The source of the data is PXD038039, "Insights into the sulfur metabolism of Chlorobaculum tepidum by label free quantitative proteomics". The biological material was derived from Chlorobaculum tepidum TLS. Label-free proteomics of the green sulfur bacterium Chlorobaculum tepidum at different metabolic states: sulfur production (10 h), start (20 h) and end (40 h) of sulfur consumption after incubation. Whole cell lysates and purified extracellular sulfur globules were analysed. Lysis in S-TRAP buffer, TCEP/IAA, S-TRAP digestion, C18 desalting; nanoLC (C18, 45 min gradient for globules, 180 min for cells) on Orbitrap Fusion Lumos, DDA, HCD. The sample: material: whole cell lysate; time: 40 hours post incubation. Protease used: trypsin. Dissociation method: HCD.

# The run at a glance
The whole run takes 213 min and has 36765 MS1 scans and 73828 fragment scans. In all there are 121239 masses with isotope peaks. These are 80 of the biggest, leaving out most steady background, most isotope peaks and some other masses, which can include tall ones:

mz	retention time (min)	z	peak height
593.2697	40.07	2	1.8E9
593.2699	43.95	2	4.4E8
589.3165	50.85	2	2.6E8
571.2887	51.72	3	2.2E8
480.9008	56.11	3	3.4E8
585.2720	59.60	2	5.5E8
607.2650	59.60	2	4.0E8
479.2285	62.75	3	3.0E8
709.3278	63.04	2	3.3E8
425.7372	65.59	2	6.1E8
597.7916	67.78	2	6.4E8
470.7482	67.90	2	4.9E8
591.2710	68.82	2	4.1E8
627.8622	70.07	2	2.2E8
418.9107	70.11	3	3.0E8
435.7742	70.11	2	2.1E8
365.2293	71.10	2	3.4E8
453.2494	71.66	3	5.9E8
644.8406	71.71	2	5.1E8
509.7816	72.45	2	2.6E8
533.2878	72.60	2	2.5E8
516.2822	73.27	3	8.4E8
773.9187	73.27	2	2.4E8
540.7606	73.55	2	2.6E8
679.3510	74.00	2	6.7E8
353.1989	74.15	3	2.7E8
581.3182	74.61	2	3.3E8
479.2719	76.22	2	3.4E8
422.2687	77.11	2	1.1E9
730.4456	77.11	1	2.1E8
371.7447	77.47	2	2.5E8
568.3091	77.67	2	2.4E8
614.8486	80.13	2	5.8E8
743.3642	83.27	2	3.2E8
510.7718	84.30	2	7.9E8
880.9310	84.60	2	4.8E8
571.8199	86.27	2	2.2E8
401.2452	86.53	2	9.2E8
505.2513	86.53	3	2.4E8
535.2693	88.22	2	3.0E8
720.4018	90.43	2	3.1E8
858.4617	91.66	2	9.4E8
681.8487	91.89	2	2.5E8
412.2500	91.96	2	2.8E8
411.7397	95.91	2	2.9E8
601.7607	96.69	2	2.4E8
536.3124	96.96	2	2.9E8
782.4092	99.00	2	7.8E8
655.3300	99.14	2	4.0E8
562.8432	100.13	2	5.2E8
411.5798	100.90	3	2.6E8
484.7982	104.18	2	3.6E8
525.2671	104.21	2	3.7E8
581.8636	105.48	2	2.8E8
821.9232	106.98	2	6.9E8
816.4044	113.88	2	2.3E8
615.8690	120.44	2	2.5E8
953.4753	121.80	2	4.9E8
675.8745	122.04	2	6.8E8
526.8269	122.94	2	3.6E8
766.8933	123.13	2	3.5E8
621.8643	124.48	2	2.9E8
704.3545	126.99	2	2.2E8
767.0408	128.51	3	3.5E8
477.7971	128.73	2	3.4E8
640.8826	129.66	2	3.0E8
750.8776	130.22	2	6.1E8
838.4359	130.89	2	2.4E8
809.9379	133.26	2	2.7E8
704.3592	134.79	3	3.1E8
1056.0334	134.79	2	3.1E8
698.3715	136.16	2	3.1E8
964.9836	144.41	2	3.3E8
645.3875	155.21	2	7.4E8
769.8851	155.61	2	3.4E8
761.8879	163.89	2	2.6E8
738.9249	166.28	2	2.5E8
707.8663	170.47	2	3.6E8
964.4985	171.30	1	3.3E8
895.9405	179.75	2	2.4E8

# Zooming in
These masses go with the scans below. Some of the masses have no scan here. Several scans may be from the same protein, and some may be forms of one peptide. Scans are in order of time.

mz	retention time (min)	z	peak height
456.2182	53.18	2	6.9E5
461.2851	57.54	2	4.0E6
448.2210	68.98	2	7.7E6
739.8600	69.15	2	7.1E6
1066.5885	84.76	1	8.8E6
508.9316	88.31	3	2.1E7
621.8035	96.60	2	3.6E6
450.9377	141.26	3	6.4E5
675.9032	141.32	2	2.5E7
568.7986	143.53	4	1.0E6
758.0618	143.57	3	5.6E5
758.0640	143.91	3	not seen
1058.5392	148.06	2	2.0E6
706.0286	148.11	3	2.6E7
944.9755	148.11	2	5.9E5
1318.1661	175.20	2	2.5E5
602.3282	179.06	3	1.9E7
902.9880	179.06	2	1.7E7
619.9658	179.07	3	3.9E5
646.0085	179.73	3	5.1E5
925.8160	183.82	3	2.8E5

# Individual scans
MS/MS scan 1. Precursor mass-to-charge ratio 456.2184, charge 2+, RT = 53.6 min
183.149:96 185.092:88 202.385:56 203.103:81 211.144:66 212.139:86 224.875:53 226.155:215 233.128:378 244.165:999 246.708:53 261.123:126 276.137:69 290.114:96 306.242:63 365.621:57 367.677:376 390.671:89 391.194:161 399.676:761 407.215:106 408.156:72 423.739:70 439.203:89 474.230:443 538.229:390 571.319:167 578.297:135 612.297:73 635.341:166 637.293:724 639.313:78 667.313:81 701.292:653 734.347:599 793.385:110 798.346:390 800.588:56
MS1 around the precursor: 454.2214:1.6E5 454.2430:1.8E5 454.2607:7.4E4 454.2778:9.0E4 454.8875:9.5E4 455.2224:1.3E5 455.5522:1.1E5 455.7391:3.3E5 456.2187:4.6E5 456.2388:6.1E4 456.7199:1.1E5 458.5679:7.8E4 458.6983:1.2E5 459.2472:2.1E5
Best match: IPYM[Oxidation]TDR
Posterior probability: 0.99
Alternatives: none found
From: DNA-directed RNA polymerase subunit beta (rpoB, Q8KG15)
Identified fragments: 183.149 [a2], 211.144 [b2], 367.677 [y6-CH4SO²⁺], 390.671 [y6-H2O²⁺], 391.194 [y3], 399.676 [y6²⁺], 408.156 [internal PYM[Oxidation]], 474.230 [y4-CH4SO], 538.229 [y4], 637.293 [y5-CH4SO], 701.292 [y5], 734.347 [y6-CH4SO], 798.346 [y6]

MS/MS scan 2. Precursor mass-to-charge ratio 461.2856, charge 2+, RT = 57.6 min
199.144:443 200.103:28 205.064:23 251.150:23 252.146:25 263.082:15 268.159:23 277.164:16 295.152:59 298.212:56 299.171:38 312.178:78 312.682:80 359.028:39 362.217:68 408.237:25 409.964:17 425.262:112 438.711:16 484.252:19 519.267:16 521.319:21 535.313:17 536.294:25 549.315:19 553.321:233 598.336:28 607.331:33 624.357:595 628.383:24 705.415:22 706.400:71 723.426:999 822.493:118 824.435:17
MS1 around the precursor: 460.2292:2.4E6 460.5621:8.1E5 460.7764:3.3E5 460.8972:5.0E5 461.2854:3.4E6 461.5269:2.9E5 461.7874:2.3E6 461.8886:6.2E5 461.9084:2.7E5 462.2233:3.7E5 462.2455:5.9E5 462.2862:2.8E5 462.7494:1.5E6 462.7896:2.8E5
Best match: VVVAQLHR
Posterior probability: 0.99
Alternatives: none found
From: DNA-directed RNA polymerase subunit beta (rpoB, Q8KG15)
Identified fragments: 199.144 [b2], 200.103 [internal AQ], 251.150 [internal LH], 277.164 [y4²⁺], 295.152 [y2-NH3], 298.212 [b3], 299.171 [internal VAQ], 312.178 [y2], 312.682 [y5²⁺], 362.217 [y6²⁺], 408.237 [y3-NH3], 425.262 [y3], 535.313 [y4-H2O], 536.294 [y4-NH3], 553.321 [y4], 607.331 [y5-NH3], 624.357 [y5], 706.400 [y6-NH3], 723.426 [y6], 822.493 [y7]

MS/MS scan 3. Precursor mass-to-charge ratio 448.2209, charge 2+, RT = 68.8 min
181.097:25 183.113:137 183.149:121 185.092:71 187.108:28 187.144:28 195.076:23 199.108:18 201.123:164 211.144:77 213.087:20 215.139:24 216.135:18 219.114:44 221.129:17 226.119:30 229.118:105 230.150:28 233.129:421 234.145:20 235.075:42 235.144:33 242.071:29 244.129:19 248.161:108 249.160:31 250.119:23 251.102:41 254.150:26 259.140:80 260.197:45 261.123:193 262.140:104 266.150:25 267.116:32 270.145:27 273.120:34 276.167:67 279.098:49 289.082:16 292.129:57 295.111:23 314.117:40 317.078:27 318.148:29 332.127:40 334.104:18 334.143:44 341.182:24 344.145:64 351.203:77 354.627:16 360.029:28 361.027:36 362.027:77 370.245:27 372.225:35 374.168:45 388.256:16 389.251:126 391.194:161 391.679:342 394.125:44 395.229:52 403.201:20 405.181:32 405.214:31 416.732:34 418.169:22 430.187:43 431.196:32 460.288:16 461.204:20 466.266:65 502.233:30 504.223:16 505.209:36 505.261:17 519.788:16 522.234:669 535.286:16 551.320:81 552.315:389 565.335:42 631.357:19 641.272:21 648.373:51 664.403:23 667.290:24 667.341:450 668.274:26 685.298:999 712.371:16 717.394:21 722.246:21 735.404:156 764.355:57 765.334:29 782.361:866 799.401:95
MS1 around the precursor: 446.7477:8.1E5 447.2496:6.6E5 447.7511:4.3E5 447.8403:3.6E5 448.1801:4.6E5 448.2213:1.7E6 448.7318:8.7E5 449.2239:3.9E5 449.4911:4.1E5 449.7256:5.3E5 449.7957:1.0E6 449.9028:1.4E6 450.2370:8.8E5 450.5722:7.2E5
Compared with scan 1, the neutral mass is about 16.00 Da lighter. The peaks in common include scan 1's b2 and y3. Moved by the same mass, divided by the ion's charge: scan 1's y4 to 522.234, y5 to 685.298, y6²⁺ to 391.679.
Best match: IPYMTDR
Posterior probability: 0.99
Alternatives: none found
From: DNA-directed RNA polymerase subunit beta (rpoB, Q8KG15)
Identified fragments: 183.149 [a2], 211.144 [b2], 233.129 [internal PY-CO], 261.123 [internal PY], 267.116 [internal YM-CO], 273.120 [y2-NH3], 295.111 [internal YM], 334.143 [y5-H2O²⁺], 374.168 [y3-NH3], 391.194 [y3], 391.679 [y6²⁺], 504.223 [y4-H2O], 505.209 [y4-NH3], 522.234 [y4], 667.290 [y5-H2O], 668.274 [y5-NH3], 685.298 [y5]
Further peaks fit a co-eluting peptide: LDDYLTR/2 at m/z 448.23, with 229.118 [b2], 276.167 [y2], 344.145 [b3], 389.251 [y3], 552.315 [y4], 667.341 [y5]

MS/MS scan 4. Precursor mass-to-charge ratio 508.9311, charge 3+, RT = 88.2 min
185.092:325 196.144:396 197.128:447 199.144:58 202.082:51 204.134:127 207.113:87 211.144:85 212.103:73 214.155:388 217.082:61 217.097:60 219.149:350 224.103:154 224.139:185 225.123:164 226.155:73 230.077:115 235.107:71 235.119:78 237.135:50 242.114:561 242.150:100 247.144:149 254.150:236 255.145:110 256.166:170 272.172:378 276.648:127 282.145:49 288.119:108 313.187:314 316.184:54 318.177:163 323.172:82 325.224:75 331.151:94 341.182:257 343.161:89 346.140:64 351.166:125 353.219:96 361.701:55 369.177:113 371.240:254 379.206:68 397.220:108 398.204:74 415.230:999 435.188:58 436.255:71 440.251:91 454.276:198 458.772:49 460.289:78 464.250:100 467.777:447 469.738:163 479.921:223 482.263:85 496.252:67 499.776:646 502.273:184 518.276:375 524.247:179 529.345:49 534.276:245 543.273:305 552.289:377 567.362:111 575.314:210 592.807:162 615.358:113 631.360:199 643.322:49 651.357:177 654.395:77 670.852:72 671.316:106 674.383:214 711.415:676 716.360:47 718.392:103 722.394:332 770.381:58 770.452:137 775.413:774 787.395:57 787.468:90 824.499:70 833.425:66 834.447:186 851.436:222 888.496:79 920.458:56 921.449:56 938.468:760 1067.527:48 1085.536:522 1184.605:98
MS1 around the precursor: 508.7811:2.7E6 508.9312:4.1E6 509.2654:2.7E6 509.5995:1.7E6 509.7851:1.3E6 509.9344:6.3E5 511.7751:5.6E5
Best match: SPGVVFSEAVHPNGK
Posterior probability: 0.99
Alternatives: none found
From: DNA-directed RNA polymerase subunit beta (rpoB, Q8KG15)
Identified fragments: 185.092 [b2], 204.134 [y2], 224.103 [b3-H2O], 242.114 [b3], 254.150 [internal PGV], 256.166 [internal GVV], 276.648 [y5²⁺], 288.119 [internal SEA], 313.187 [a4], 318.177 [y3], 323.172 [b4-H2O], 341.182 [b4], 353.219 [internal PGVV], 361.701 [y7²⁺], 397.220 [y4-H2O], 398.204 [y4-NH3], 415.230 [y4], 435.188 [internal FSEA], 440.251 [b5], 469.738 [y9²⁺], 479.921 [y14³⁺], 543.273 [y10²⁺], 552.289 [y5], 592.807 [y11²⁺], 651.357 [y6], 670.852 [y13²⁺], 722.394 [y7], 833.425 [y8-H2O], 851.436 [y8], 920.458 [y9-H2O], 921.449 [y9-NH3], 938.468 [y9], 1067.527 [y10-H2O], 1085.536 [y10], 1184.605 [y11]
Further peaks fit a co-eluting peptide: QLGSLM[Oxidation]VPR/2 at m/z 508.78, with 242.150 [b2], 272.172 [y2], 371.240 [y3], 518.276 [y4], 631.360 [y5], 718.392 [y6], 775.413 [y7], 888.496 [y8]

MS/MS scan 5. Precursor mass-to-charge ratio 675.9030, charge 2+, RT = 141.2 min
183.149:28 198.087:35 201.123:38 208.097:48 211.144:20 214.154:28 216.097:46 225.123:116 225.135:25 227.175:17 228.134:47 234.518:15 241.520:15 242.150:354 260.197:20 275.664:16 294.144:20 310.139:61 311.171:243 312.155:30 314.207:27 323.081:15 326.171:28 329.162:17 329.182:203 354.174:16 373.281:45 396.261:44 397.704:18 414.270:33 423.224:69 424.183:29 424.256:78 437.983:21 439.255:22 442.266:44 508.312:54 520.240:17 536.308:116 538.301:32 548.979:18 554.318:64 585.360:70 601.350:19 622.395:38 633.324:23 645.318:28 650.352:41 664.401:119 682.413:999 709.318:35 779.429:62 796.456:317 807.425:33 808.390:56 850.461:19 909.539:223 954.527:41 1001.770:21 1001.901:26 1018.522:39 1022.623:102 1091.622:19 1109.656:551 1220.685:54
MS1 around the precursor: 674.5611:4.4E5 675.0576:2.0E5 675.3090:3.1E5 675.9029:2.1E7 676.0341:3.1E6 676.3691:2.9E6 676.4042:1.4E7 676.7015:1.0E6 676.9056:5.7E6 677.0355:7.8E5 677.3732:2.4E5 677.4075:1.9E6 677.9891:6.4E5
Best match: IQSIINPPDLLK
Posterior probability: 0.99
Alternatives: none found
From: DNA-directed RNA polymerase subunit beta (rpoB, Q8KG15)
Identified fragments: 198.087 [internal QS-H2O], 201.123 [internal SI], 214.154 [a2], 216.097 [internal QS], 225.123 [b2-NH3], 227.175 [internal II], 228.134 [internal IN], 242.150 [b2], 260.197 [y2], 310.139 [internal PPD], 311.171 [b3-H2O], 312.155 [b3-NH3], 314.207 [internal SII], 326.171 [internal PDL], 329.182 [b3], 373.281 [y3], 414.270 [a4], 423.224 [internal PPDL], 424.183 [internal NPPD], 424.256 [b4-H2O], 439.255 [internal PDLL], 442.266 [b4], 536.308 [internal PPDLL], 585.360 [y5], 664.401 [y6-H2O], 682.413 [y6], 779.429 [y7-NH3], 796.456 [y7], 909.539 [y8], 1022.623 [y9], 1109.656 [y10], 1220.685 [y11-NH3]

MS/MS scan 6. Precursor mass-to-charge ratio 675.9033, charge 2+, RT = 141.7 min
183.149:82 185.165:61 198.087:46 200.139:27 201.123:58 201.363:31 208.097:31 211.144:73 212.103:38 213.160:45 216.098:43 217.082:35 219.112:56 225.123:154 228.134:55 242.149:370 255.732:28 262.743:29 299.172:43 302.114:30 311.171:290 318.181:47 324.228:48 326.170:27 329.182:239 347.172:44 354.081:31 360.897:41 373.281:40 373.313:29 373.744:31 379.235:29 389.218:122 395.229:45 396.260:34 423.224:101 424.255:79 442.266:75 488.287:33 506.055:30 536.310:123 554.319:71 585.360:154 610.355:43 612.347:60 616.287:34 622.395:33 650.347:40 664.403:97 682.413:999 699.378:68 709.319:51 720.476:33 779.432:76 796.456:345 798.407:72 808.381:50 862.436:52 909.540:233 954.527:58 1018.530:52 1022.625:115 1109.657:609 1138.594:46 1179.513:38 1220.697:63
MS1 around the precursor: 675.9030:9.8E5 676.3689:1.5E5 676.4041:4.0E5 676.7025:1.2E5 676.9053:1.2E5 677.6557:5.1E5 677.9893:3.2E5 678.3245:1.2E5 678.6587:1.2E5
The same precursor as scan 5. The peaks in common include scan 5's b4, y3, y5, y6, y7, y8, y9 and y10.
Best match: IQSIINPPDLLK
Posterior probability: 0.99
Alternatives: none found
From: DNA-directed RNA polymerase subunit beta (rpoB, Q8KG15)
Identified fragments: 198.087 [internal QS-H2O], 200.139 [internal IN-CO], 201.123 [internal SI], 212.103 [internal NP], 216.098 [internal QS], 225.123 [b2-NH3], 228.134 [internal IN], 242.149 [b2], 311.171 [b3-H2O], 326.170 [internal PDL], 329.182 [b3], 373.281 [y3], 423.224 [internal PPDL], 424.255 [b4-H2O], 442.266 [b4], 536.310 [internal PPDLL], 585.360 [y5], 610.355 [y11-H2O²⁺], 664.403 [y6-H2O], 682.413 [y6], 779.432 [y7-NH3], 796.456 [y7], 909.540 [y8], 1022.625 [y9], 1109.657 [y10], 1220.697 [y11-NH3]

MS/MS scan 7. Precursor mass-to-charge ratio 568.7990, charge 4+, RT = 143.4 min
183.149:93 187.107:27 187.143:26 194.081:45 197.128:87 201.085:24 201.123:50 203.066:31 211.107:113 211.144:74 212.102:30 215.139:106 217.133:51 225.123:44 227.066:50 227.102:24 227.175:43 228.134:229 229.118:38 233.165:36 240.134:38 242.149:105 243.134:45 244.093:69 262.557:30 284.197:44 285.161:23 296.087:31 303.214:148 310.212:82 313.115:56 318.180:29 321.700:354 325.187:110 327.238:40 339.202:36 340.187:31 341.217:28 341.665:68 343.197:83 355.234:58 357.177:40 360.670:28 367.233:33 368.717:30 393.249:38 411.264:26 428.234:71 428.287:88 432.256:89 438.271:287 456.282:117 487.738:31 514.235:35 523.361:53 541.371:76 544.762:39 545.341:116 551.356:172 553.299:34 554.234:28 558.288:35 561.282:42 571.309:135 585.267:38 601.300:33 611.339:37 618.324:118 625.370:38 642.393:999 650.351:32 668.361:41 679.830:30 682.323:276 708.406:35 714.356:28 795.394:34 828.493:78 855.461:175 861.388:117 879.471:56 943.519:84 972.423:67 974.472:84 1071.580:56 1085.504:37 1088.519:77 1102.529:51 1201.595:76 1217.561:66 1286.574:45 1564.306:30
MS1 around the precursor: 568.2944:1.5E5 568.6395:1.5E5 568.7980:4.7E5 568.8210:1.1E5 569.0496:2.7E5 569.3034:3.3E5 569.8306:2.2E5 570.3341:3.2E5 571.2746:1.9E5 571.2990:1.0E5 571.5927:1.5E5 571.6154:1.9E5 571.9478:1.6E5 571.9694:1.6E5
Best match: VQLDSFHNFIQDSVPLEKR
Posterior probability: 0.99
Alternatives: none found
From: DNA-directed RNA polymerase subunit beta (rpoB, Q8KG15)
Identified fragments: 211.107 [b2-NH3], 228.134 [b2], 303.214 [y2], 310.212 [internal VPL], 321.700 [y5²⁺], 340.187 [internal PLE], 341.217 [b3], 357.177 [internal QLD], 432.256 [y3], 544.762 [b9²⁺], 545.341 [y4], 601.300 [b10²⁺], 625.370 [y5-NH3], 642.393 [y5], 828.493 [y7], 943.519 [y8], 1071.580 [y9], 1088.519 [b9], 1201.595 [b10]

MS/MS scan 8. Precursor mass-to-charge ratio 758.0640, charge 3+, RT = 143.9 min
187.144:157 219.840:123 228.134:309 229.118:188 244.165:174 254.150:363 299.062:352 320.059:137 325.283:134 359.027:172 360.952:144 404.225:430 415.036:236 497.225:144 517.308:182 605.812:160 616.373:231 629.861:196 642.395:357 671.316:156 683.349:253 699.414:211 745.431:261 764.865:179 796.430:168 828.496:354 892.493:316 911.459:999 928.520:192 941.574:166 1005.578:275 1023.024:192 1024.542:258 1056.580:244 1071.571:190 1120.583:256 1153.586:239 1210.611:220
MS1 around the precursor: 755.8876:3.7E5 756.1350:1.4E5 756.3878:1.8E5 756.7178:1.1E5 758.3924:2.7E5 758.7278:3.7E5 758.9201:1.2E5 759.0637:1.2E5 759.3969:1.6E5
The same neutral mass as scan 7, in a different charge state. Shared peaks include that scan's b2, y5, y7 and y9.
Best match: VQLDSFHNFIQDSVPLEKR
Posterior probability: 0.60
Alternatives: none found
From: DNA-directed RNA polymerase subunit beta (rpoB, Q8KG15), if the peptide is right
Identified fragments: 228.134 [b2], 642.395 [y5], 828.496 [y7], 1023.024 [y17²⁺], 1071.571 [y9]
Further peaks fit a co-eluting peptide: RPDLNSIDLEGATQM[Oxidation]VIGTAR/3 at m/z 758.39, with 404.225 [y4], 517.308 [y5], 683.349 [b6], 796.430 [b7], 911.459 [b8], 1024.542 [b9], 1120.583 [y11], 1153.586 [b10], 1210.611 [b11]

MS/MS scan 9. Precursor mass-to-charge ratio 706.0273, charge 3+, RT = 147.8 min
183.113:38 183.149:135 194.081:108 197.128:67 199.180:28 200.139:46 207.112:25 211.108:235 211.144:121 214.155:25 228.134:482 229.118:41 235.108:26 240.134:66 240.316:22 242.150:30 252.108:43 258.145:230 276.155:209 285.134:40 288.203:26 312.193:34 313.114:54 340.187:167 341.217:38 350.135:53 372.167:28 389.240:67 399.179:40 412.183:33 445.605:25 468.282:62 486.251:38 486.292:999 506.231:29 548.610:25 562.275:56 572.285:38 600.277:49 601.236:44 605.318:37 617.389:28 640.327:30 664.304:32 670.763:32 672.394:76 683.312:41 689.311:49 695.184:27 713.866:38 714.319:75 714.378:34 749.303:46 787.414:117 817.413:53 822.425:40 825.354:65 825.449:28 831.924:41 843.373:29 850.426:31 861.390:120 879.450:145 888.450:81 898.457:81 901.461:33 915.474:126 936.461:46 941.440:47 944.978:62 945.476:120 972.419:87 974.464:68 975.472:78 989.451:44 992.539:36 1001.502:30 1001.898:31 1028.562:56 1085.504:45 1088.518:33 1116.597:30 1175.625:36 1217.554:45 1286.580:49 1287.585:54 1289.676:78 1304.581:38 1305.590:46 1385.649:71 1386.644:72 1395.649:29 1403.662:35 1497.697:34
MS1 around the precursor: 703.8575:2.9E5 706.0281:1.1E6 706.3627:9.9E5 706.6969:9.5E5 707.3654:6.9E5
Compared with scan 7, this peptide measures about 156.11 Da lighter. The peaks in common include that scan's b2, b3 and b9. Moved by the same mass: scan 7's y3 to 276.155 (y2 here), y4 to 389.240 (y3 here), y5 to 486.292 (y4 here), y7 to 672.394 (y6 here), y8 to 787.414 (y7 here).
Best match: VQLDSFHNFIQDSVPLEK
Posterior probability: 0.99
Alternatives: none found
From: DNA-directed RNA polymerase subunit beta (rpoB, Q8KG15)
Identified fragments: 183.149 [internal PL-CO], 197.128 [internal VP], 200.139 [a2], 207.112 [internal SF-CO], 211.108 [b2-NH3], 211.144 [internal PL], 214.155 [internal QL-CO], 228.134 [b2], 229.118 [internal LD], 235.108 [internal SF], 242.150 [internal QL], 252.108 [internal HN], 258.145 [y2-H2O], 276.155 [y2], 285.134 [internal FH], 340.187 [internal PLE], 341.217 [b3], 350.135 [internal DSF], 372.167 [internal SFH], 389.240 [y3], 399.179 [internal FHN], 468.282 [y4-H2O], 486.292 [y4], 672.394 [y6], 713.866 [y12²⁺], 787.414 [y7], 898.457 [y8-NH3], 915.474 [y8], 936.461 [y16-NH3²⁺], 941.440 [b8], 944.978 [y16²⁺], 945.476 [y16²⁺ M+1], 1028.562 [y9], 1088.518 [b9], 1175.625 [y10], 1289.676 [y11]

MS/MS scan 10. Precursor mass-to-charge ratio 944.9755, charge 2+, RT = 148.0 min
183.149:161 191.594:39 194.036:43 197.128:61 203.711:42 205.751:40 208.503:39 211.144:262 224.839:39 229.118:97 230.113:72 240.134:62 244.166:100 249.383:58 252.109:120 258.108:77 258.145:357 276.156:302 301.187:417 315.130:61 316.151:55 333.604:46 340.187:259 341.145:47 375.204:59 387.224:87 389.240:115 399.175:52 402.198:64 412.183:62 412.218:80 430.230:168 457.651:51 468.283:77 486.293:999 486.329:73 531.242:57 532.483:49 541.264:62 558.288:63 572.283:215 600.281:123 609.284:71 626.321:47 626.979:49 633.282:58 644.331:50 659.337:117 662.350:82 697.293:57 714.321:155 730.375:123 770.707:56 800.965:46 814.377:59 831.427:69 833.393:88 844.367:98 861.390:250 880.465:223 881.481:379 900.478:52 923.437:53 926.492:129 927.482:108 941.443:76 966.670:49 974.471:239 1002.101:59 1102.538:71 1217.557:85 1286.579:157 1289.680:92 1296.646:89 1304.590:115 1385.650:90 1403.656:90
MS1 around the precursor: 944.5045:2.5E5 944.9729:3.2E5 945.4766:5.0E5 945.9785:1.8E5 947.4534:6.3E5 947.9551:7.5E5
Against scan 9, this peptide measures about 227.12 Da lighter. The two peak together, so the shorter may have broken off the longer in the ion source. The peaks in common include scan 9's y2, y3, y4 and y11. Moved by the same mass: scan 9's b8 to 714.321 (b6 here), b9 to 861.390 (b7 here).
Best match: LDSFHNFIQDSVPLEK
Posterior probability: 0.99
Alternatives: none found
From: DNA-directed RNA polymerase subunit beta (rpoB, Q8KG15)
Identified fragments: 183.149 [internal PL-CO], 197.128 [internal VP], 211.144 [internal PL], 229.118 [b2], 252.109 [internal HN], 258.145 [y2-H2O], 276.156 [y2], 316.151 [b3], 340.187 [internal PLE], 375.204 [internal NFI], 389.240 [y3], 399.175 [internal FHN], 468.283 [y4-H2O], 486.293 [y4], 572.283 [a5], 600.281 [b5], 609.284 [b10²⁺], 697.293 [b6-NH3], 714.321 [b6], 833.393 [a7], 844.367 [b7-NH3], 861.390 [b7], 974.471 [b8], 1102.538 [b9], 1217.557 [b10], 1286.579 [b11-H2O], 1289.680 [y11], 1304.590 [b11], 1385.650 [b12-H2O], 1403.656 [b12]

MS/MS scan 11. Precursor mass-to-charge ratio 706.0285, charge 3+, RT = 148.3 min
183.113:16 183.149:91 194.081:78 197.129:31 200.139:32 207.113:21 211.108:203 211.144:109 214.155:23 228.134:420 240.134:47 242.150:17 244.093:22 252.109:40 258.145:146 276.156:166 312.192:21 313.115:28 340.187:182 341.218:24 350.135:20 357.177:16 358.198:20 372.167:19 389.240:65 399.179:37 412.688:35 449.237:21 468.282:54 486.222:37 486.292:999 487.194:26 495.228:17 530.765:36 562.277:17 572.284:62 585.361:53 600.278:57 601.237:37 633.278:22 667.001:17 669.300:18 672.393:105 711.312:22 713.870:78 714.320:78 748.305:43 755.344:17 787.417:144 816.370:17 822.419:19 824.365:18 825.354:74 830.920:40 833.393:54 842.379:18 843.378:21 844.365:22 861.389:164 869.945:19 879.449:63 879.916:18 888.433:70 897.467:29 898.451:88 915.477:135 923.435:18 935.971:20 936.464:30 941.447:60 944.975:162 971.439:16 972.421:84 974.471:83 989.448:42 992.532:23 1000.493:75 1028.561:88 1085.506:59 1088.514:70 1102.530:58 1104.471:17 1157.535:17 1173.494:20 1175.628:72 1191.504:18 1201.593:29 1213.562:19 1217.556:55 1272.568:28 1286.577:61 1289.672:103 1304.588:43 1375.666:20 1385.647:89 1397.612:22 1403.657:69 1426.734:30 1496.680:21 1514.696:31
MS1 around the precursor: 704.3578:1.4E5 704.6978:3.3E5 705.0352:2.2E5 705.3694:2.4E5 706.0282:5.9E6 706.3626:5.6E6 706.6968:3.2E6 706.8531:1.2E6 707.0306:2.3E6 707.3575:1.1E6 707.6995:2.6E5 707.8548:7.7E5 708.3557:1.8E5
Same precursor as scan 9. Shared peaks include that scan's y6, y7, y8, y9, y10, y11, y12²⁺ and y16²⁺.
Best match: VQLDSFHNFIQDSVPLEK
Posterior probability: 0.99
Alternatives: none found
From: DNA-directed RNA polymerase subunit beta (rpoB, Q8KG15)
Identified fragments: 183.149 [internal PL-CO], 197.129 [internal VP], 200.139 [a2], 211.108 [b2-NH3], 211.144 [internal PL], 214.155 [internal QL-CO], 228.134 [b2], 242.150 [internal QL], 244.093 [internal QD], 252.109 [internal HN], 258.145 [y2-H2O], 276.156 [y2], 340.187 [internal PLE], 341.218 [b3], 350.135 [internal DSF], 357.177 [internal QLD], 372.167 [internal SFH], 389.240 [y3], 399.179 [internal FHN], 449.237 [y8-H2O²⁺], 468.282 [y4-H2O], 486.292 [y4], 487.194 [internal DSFH], 585.361 [y5], 672.393 [y6], 713.870 [y12²⁺], 787.417 [y7], 830.920 [y14²⁺], 879.916 [y15-NH3²⁺], 888.433 [y15²⁺], 897.467 [y8-H2O], 898.451 [y8-NH3], 915.477 [y8], 923.435 [b8-H2O], 935.971 [y16-H2O²⁺], 936.464 [y16-NH3²⁺], 941.447 [b8], 944.975 [y16²⁺], 1000.493 [y17-NH3²⁺], 1028.561 [y9], 1088.514 [b9], 1175.628 [y10], 1201.593 [b10], 1289.672 [y11], 1426.734 [y12], 1514.696 [b13-NH3]

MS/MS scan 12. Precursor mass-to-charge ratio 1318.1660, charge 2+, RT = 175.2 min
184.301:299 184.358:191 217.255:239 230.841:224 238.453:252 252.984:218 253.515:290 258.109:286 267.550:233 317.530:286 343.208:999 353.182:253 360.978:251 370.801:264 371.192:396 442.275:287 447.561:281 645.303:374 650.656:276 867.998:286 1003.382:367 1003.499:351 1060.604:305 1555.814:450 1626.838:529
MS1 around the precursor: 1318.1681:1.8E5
Best match: EQLLGQYLASDIIDM[Oxidation]TTGEVVPAR
Posterior probability: 0.60
Alternatives: none found
From: DNA-directed RNA polymerase subunit beta (rpoB, Q8KG15), if the peptide is right
Identified fragments: 258.109 [b2], 343.208 [y3], 353.182 [b3-H2O], 371.192 [b3], 442.275 [y4], 1626.838 [y16-CH4SO]

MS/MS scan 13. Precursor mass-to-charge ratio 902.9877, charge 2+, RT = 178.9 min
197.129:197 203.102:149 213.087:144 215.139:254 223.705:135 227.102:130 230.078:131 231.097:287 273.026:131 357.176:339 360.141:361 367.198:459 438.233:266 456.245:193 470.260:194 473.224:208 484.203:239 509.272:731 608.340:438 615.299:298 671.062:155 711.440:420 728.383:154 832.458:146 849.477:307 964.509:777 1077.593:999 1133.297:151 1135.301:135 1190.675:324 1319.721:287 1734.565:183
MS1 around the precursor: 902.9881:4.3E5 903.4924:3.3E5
Best match: AAITEEIIDQIVAAGYK
Posterior probability: 0.99
Alternatives: none found
From: DNA-directed RNA polymerase subunit beta (rpoB, Q8KG15)
Identified fragments: 197.129 [internal IT-H2O], 203.102 [internal TE-CO], 213.087 [internal TE-H2O], 215.139 [internal IT], 231.097 [internal TE], 357.176 [internal IDQ], 360.141 [internal TEE], 367.198 [y3], 438.233 [y4], 456.245 [internal DQIV], 470.260 [internal IIDQ], 473.224 [internal ITEE], 509.272 [y5], 608.340 [y6], 615.299 [b6], 728.383 [b7], 832.458 [y8-NH3], 849.477 [y8], 964.509 [y9], 1077.593 [y10], 1190.675 [y11], 1319.721 [y12]

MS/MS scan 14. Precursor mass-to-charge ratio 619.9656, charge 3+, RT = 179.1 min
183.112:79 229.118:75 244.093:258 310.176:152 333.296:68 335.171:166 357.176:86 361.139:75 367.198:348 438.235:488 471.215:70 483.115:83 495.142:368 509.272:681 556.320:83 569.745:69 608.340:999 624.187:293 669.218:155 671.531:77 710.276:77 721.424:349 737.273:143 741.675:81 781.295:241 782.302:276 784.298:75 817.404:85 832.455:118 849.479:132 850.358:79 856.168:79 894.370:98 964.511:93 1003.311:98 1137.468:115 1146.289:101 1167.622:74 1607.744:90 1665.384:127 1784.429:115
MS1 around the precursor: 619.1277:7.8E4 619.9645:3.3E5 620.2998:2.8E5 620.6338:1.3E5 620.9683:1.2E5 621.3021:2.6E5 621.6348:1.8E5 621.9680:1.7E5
Compared with scan 13, this peptide measures about 52.91 Da heavier. The peaks in common include that scan's y3, y4, y5, y6, y8 and y9. Shifted by that mass: that scan's b7 to 781.295.
Best match: AAITEEIIDQIVAAGYK plus an iron(III) ion in place of three protons (+52.911 Da), site not determined
Posterior probability: 0.90
Alternatives: none found
From: DNA-directed RNA polymerase subunit beta (rpoB, Q8KG15)
Identified fragments: 229.118 [internal ID], 244.093 [internal DQ], 310.176 [y2], 357.176 [internal IDQ], 367.198 [y3], 438.235 [y4], 509.272 [y5], 608.340 [y6], 721.424 [y7], 781.295 [b7], 832.455 [y8-NH3], 849.479 [y8], 964.511 [y9], 1137.468 [b10]

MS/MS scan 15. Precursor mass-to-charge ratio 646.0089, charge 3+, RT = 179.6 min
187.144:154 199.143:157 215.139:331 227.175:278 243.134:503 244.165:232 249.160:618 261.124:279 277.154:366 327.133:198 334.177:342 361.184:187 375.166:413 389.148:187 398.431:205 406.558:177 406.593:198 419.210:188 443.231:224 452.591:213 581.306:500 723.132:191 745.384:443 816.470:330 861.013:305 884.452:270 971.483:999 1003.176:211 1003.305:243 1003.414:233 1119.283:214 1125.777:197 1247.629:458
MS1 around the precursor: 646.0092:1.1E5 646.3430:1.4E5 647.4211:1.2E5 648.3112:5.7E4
Best match: GLYLLEYISYSFDKPK
Posterior probability: 0.90
Alternatives: none found
From: DNA-directed RNA polymerase subunit beta (rpoB, Q8KG15)
Identified fragments: 244.165 [y2], 334.177 [b3], 745.384 [y12²⁺], 884.452 [y7], 971.483 [y8], 1247.629 [y10]

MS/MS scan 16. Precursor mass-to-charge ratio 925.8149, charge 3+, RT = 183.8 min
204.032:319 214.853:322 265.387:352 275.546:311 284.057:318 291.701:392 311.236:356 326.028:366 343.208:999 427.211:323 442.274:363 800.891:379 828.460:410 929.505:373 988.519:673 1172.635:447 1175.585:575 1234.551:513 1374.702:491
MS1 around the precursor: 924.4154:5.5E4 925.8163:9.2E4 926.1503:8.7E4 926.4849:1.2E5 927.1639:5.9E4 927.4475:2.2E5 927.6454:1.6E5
Best match: REQLLGQYLASDIIDMTTGEVVPAR
Posterior probability: 0.90
Alternatives: none found
From: DNA-directed RNA polymerase subunit beta (rpoB, Q8KG15)
Identified fragments: 343.208 [y3], 442.274 [y4], 828.460 [y8], 929.505 [y9], 988.519 [b8], 1172.635 [b10], 1175.585 [y11], 1374.702 [b12]

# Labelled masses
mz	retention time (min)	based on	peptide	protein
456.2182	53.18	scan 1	IPYM[Oxidation]TDR	rpoB
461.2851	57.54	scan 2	VVVAQLHR	rpoB
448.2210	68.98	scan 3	IPYMTDR	rpoB
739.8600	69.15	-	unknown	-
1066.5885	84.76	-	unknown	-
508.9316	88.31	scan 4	SPGVVFSEAVHPNGK	rpoB
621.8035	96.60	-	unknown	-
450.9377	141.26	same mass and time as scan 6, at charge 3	IQSIINPPDLLK	rpoB
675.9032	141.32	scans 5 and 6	IQSIINPPDLLK	rpoB
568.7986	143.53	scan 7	VQLDSFHNFIQDSVPLEKR	rpoB
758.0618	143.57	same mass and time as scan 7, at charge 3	VQLDSFHNFIQDSVPLEKR	rpoB
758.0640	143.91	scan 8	VQLDSFHNFIQDSVPLEKR (uncertain)	rpoB, if the peptide is right
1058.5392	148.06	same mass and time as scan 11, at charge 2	VQLDSFHNFIQDSVPLEK	rpoB
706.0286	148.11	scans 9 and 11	VQLDSFHNFIQDSVPLEK	rpoB
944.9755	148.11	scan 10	LDSFHNFIQDSVPLEK	rpoB
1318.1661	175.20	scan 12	EQLLGQYLASDIIDM[Oxidation]TTGEVVPAR (uncertain)	rpoB, if the peptide is right
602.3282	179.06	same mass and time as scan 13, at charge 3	AAITEEIIDQIVAAGYK	rpoB
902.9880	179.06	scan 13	AAITEEIIDQIVAAGYK	rpoB
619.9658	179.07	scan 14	AAITEEIIDQIVAAGYK with an iron(III) ion in place of three protons (+52.911 Da) (unlocalised)	rpoB
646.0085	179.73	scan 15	GLYLLEYISYSFDKPK	rpoB
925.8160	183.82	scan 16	REQLLGQYLASDIIDMTTGEVVPAR	rpoB

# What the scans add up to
- Scans 1, 2, 3, 4, 5, 6, 7, 9, 10, 11, 13, 14, 15 and 16: 10 peptides of DNA-directed RNA polymerase subunit beta (rpoB, Q8KG15). These scans cover residues 17-47, 67-82, 129-135, 146-168 and 239-280 of its 1303 residues. Scans 8 and 12 may belong here too.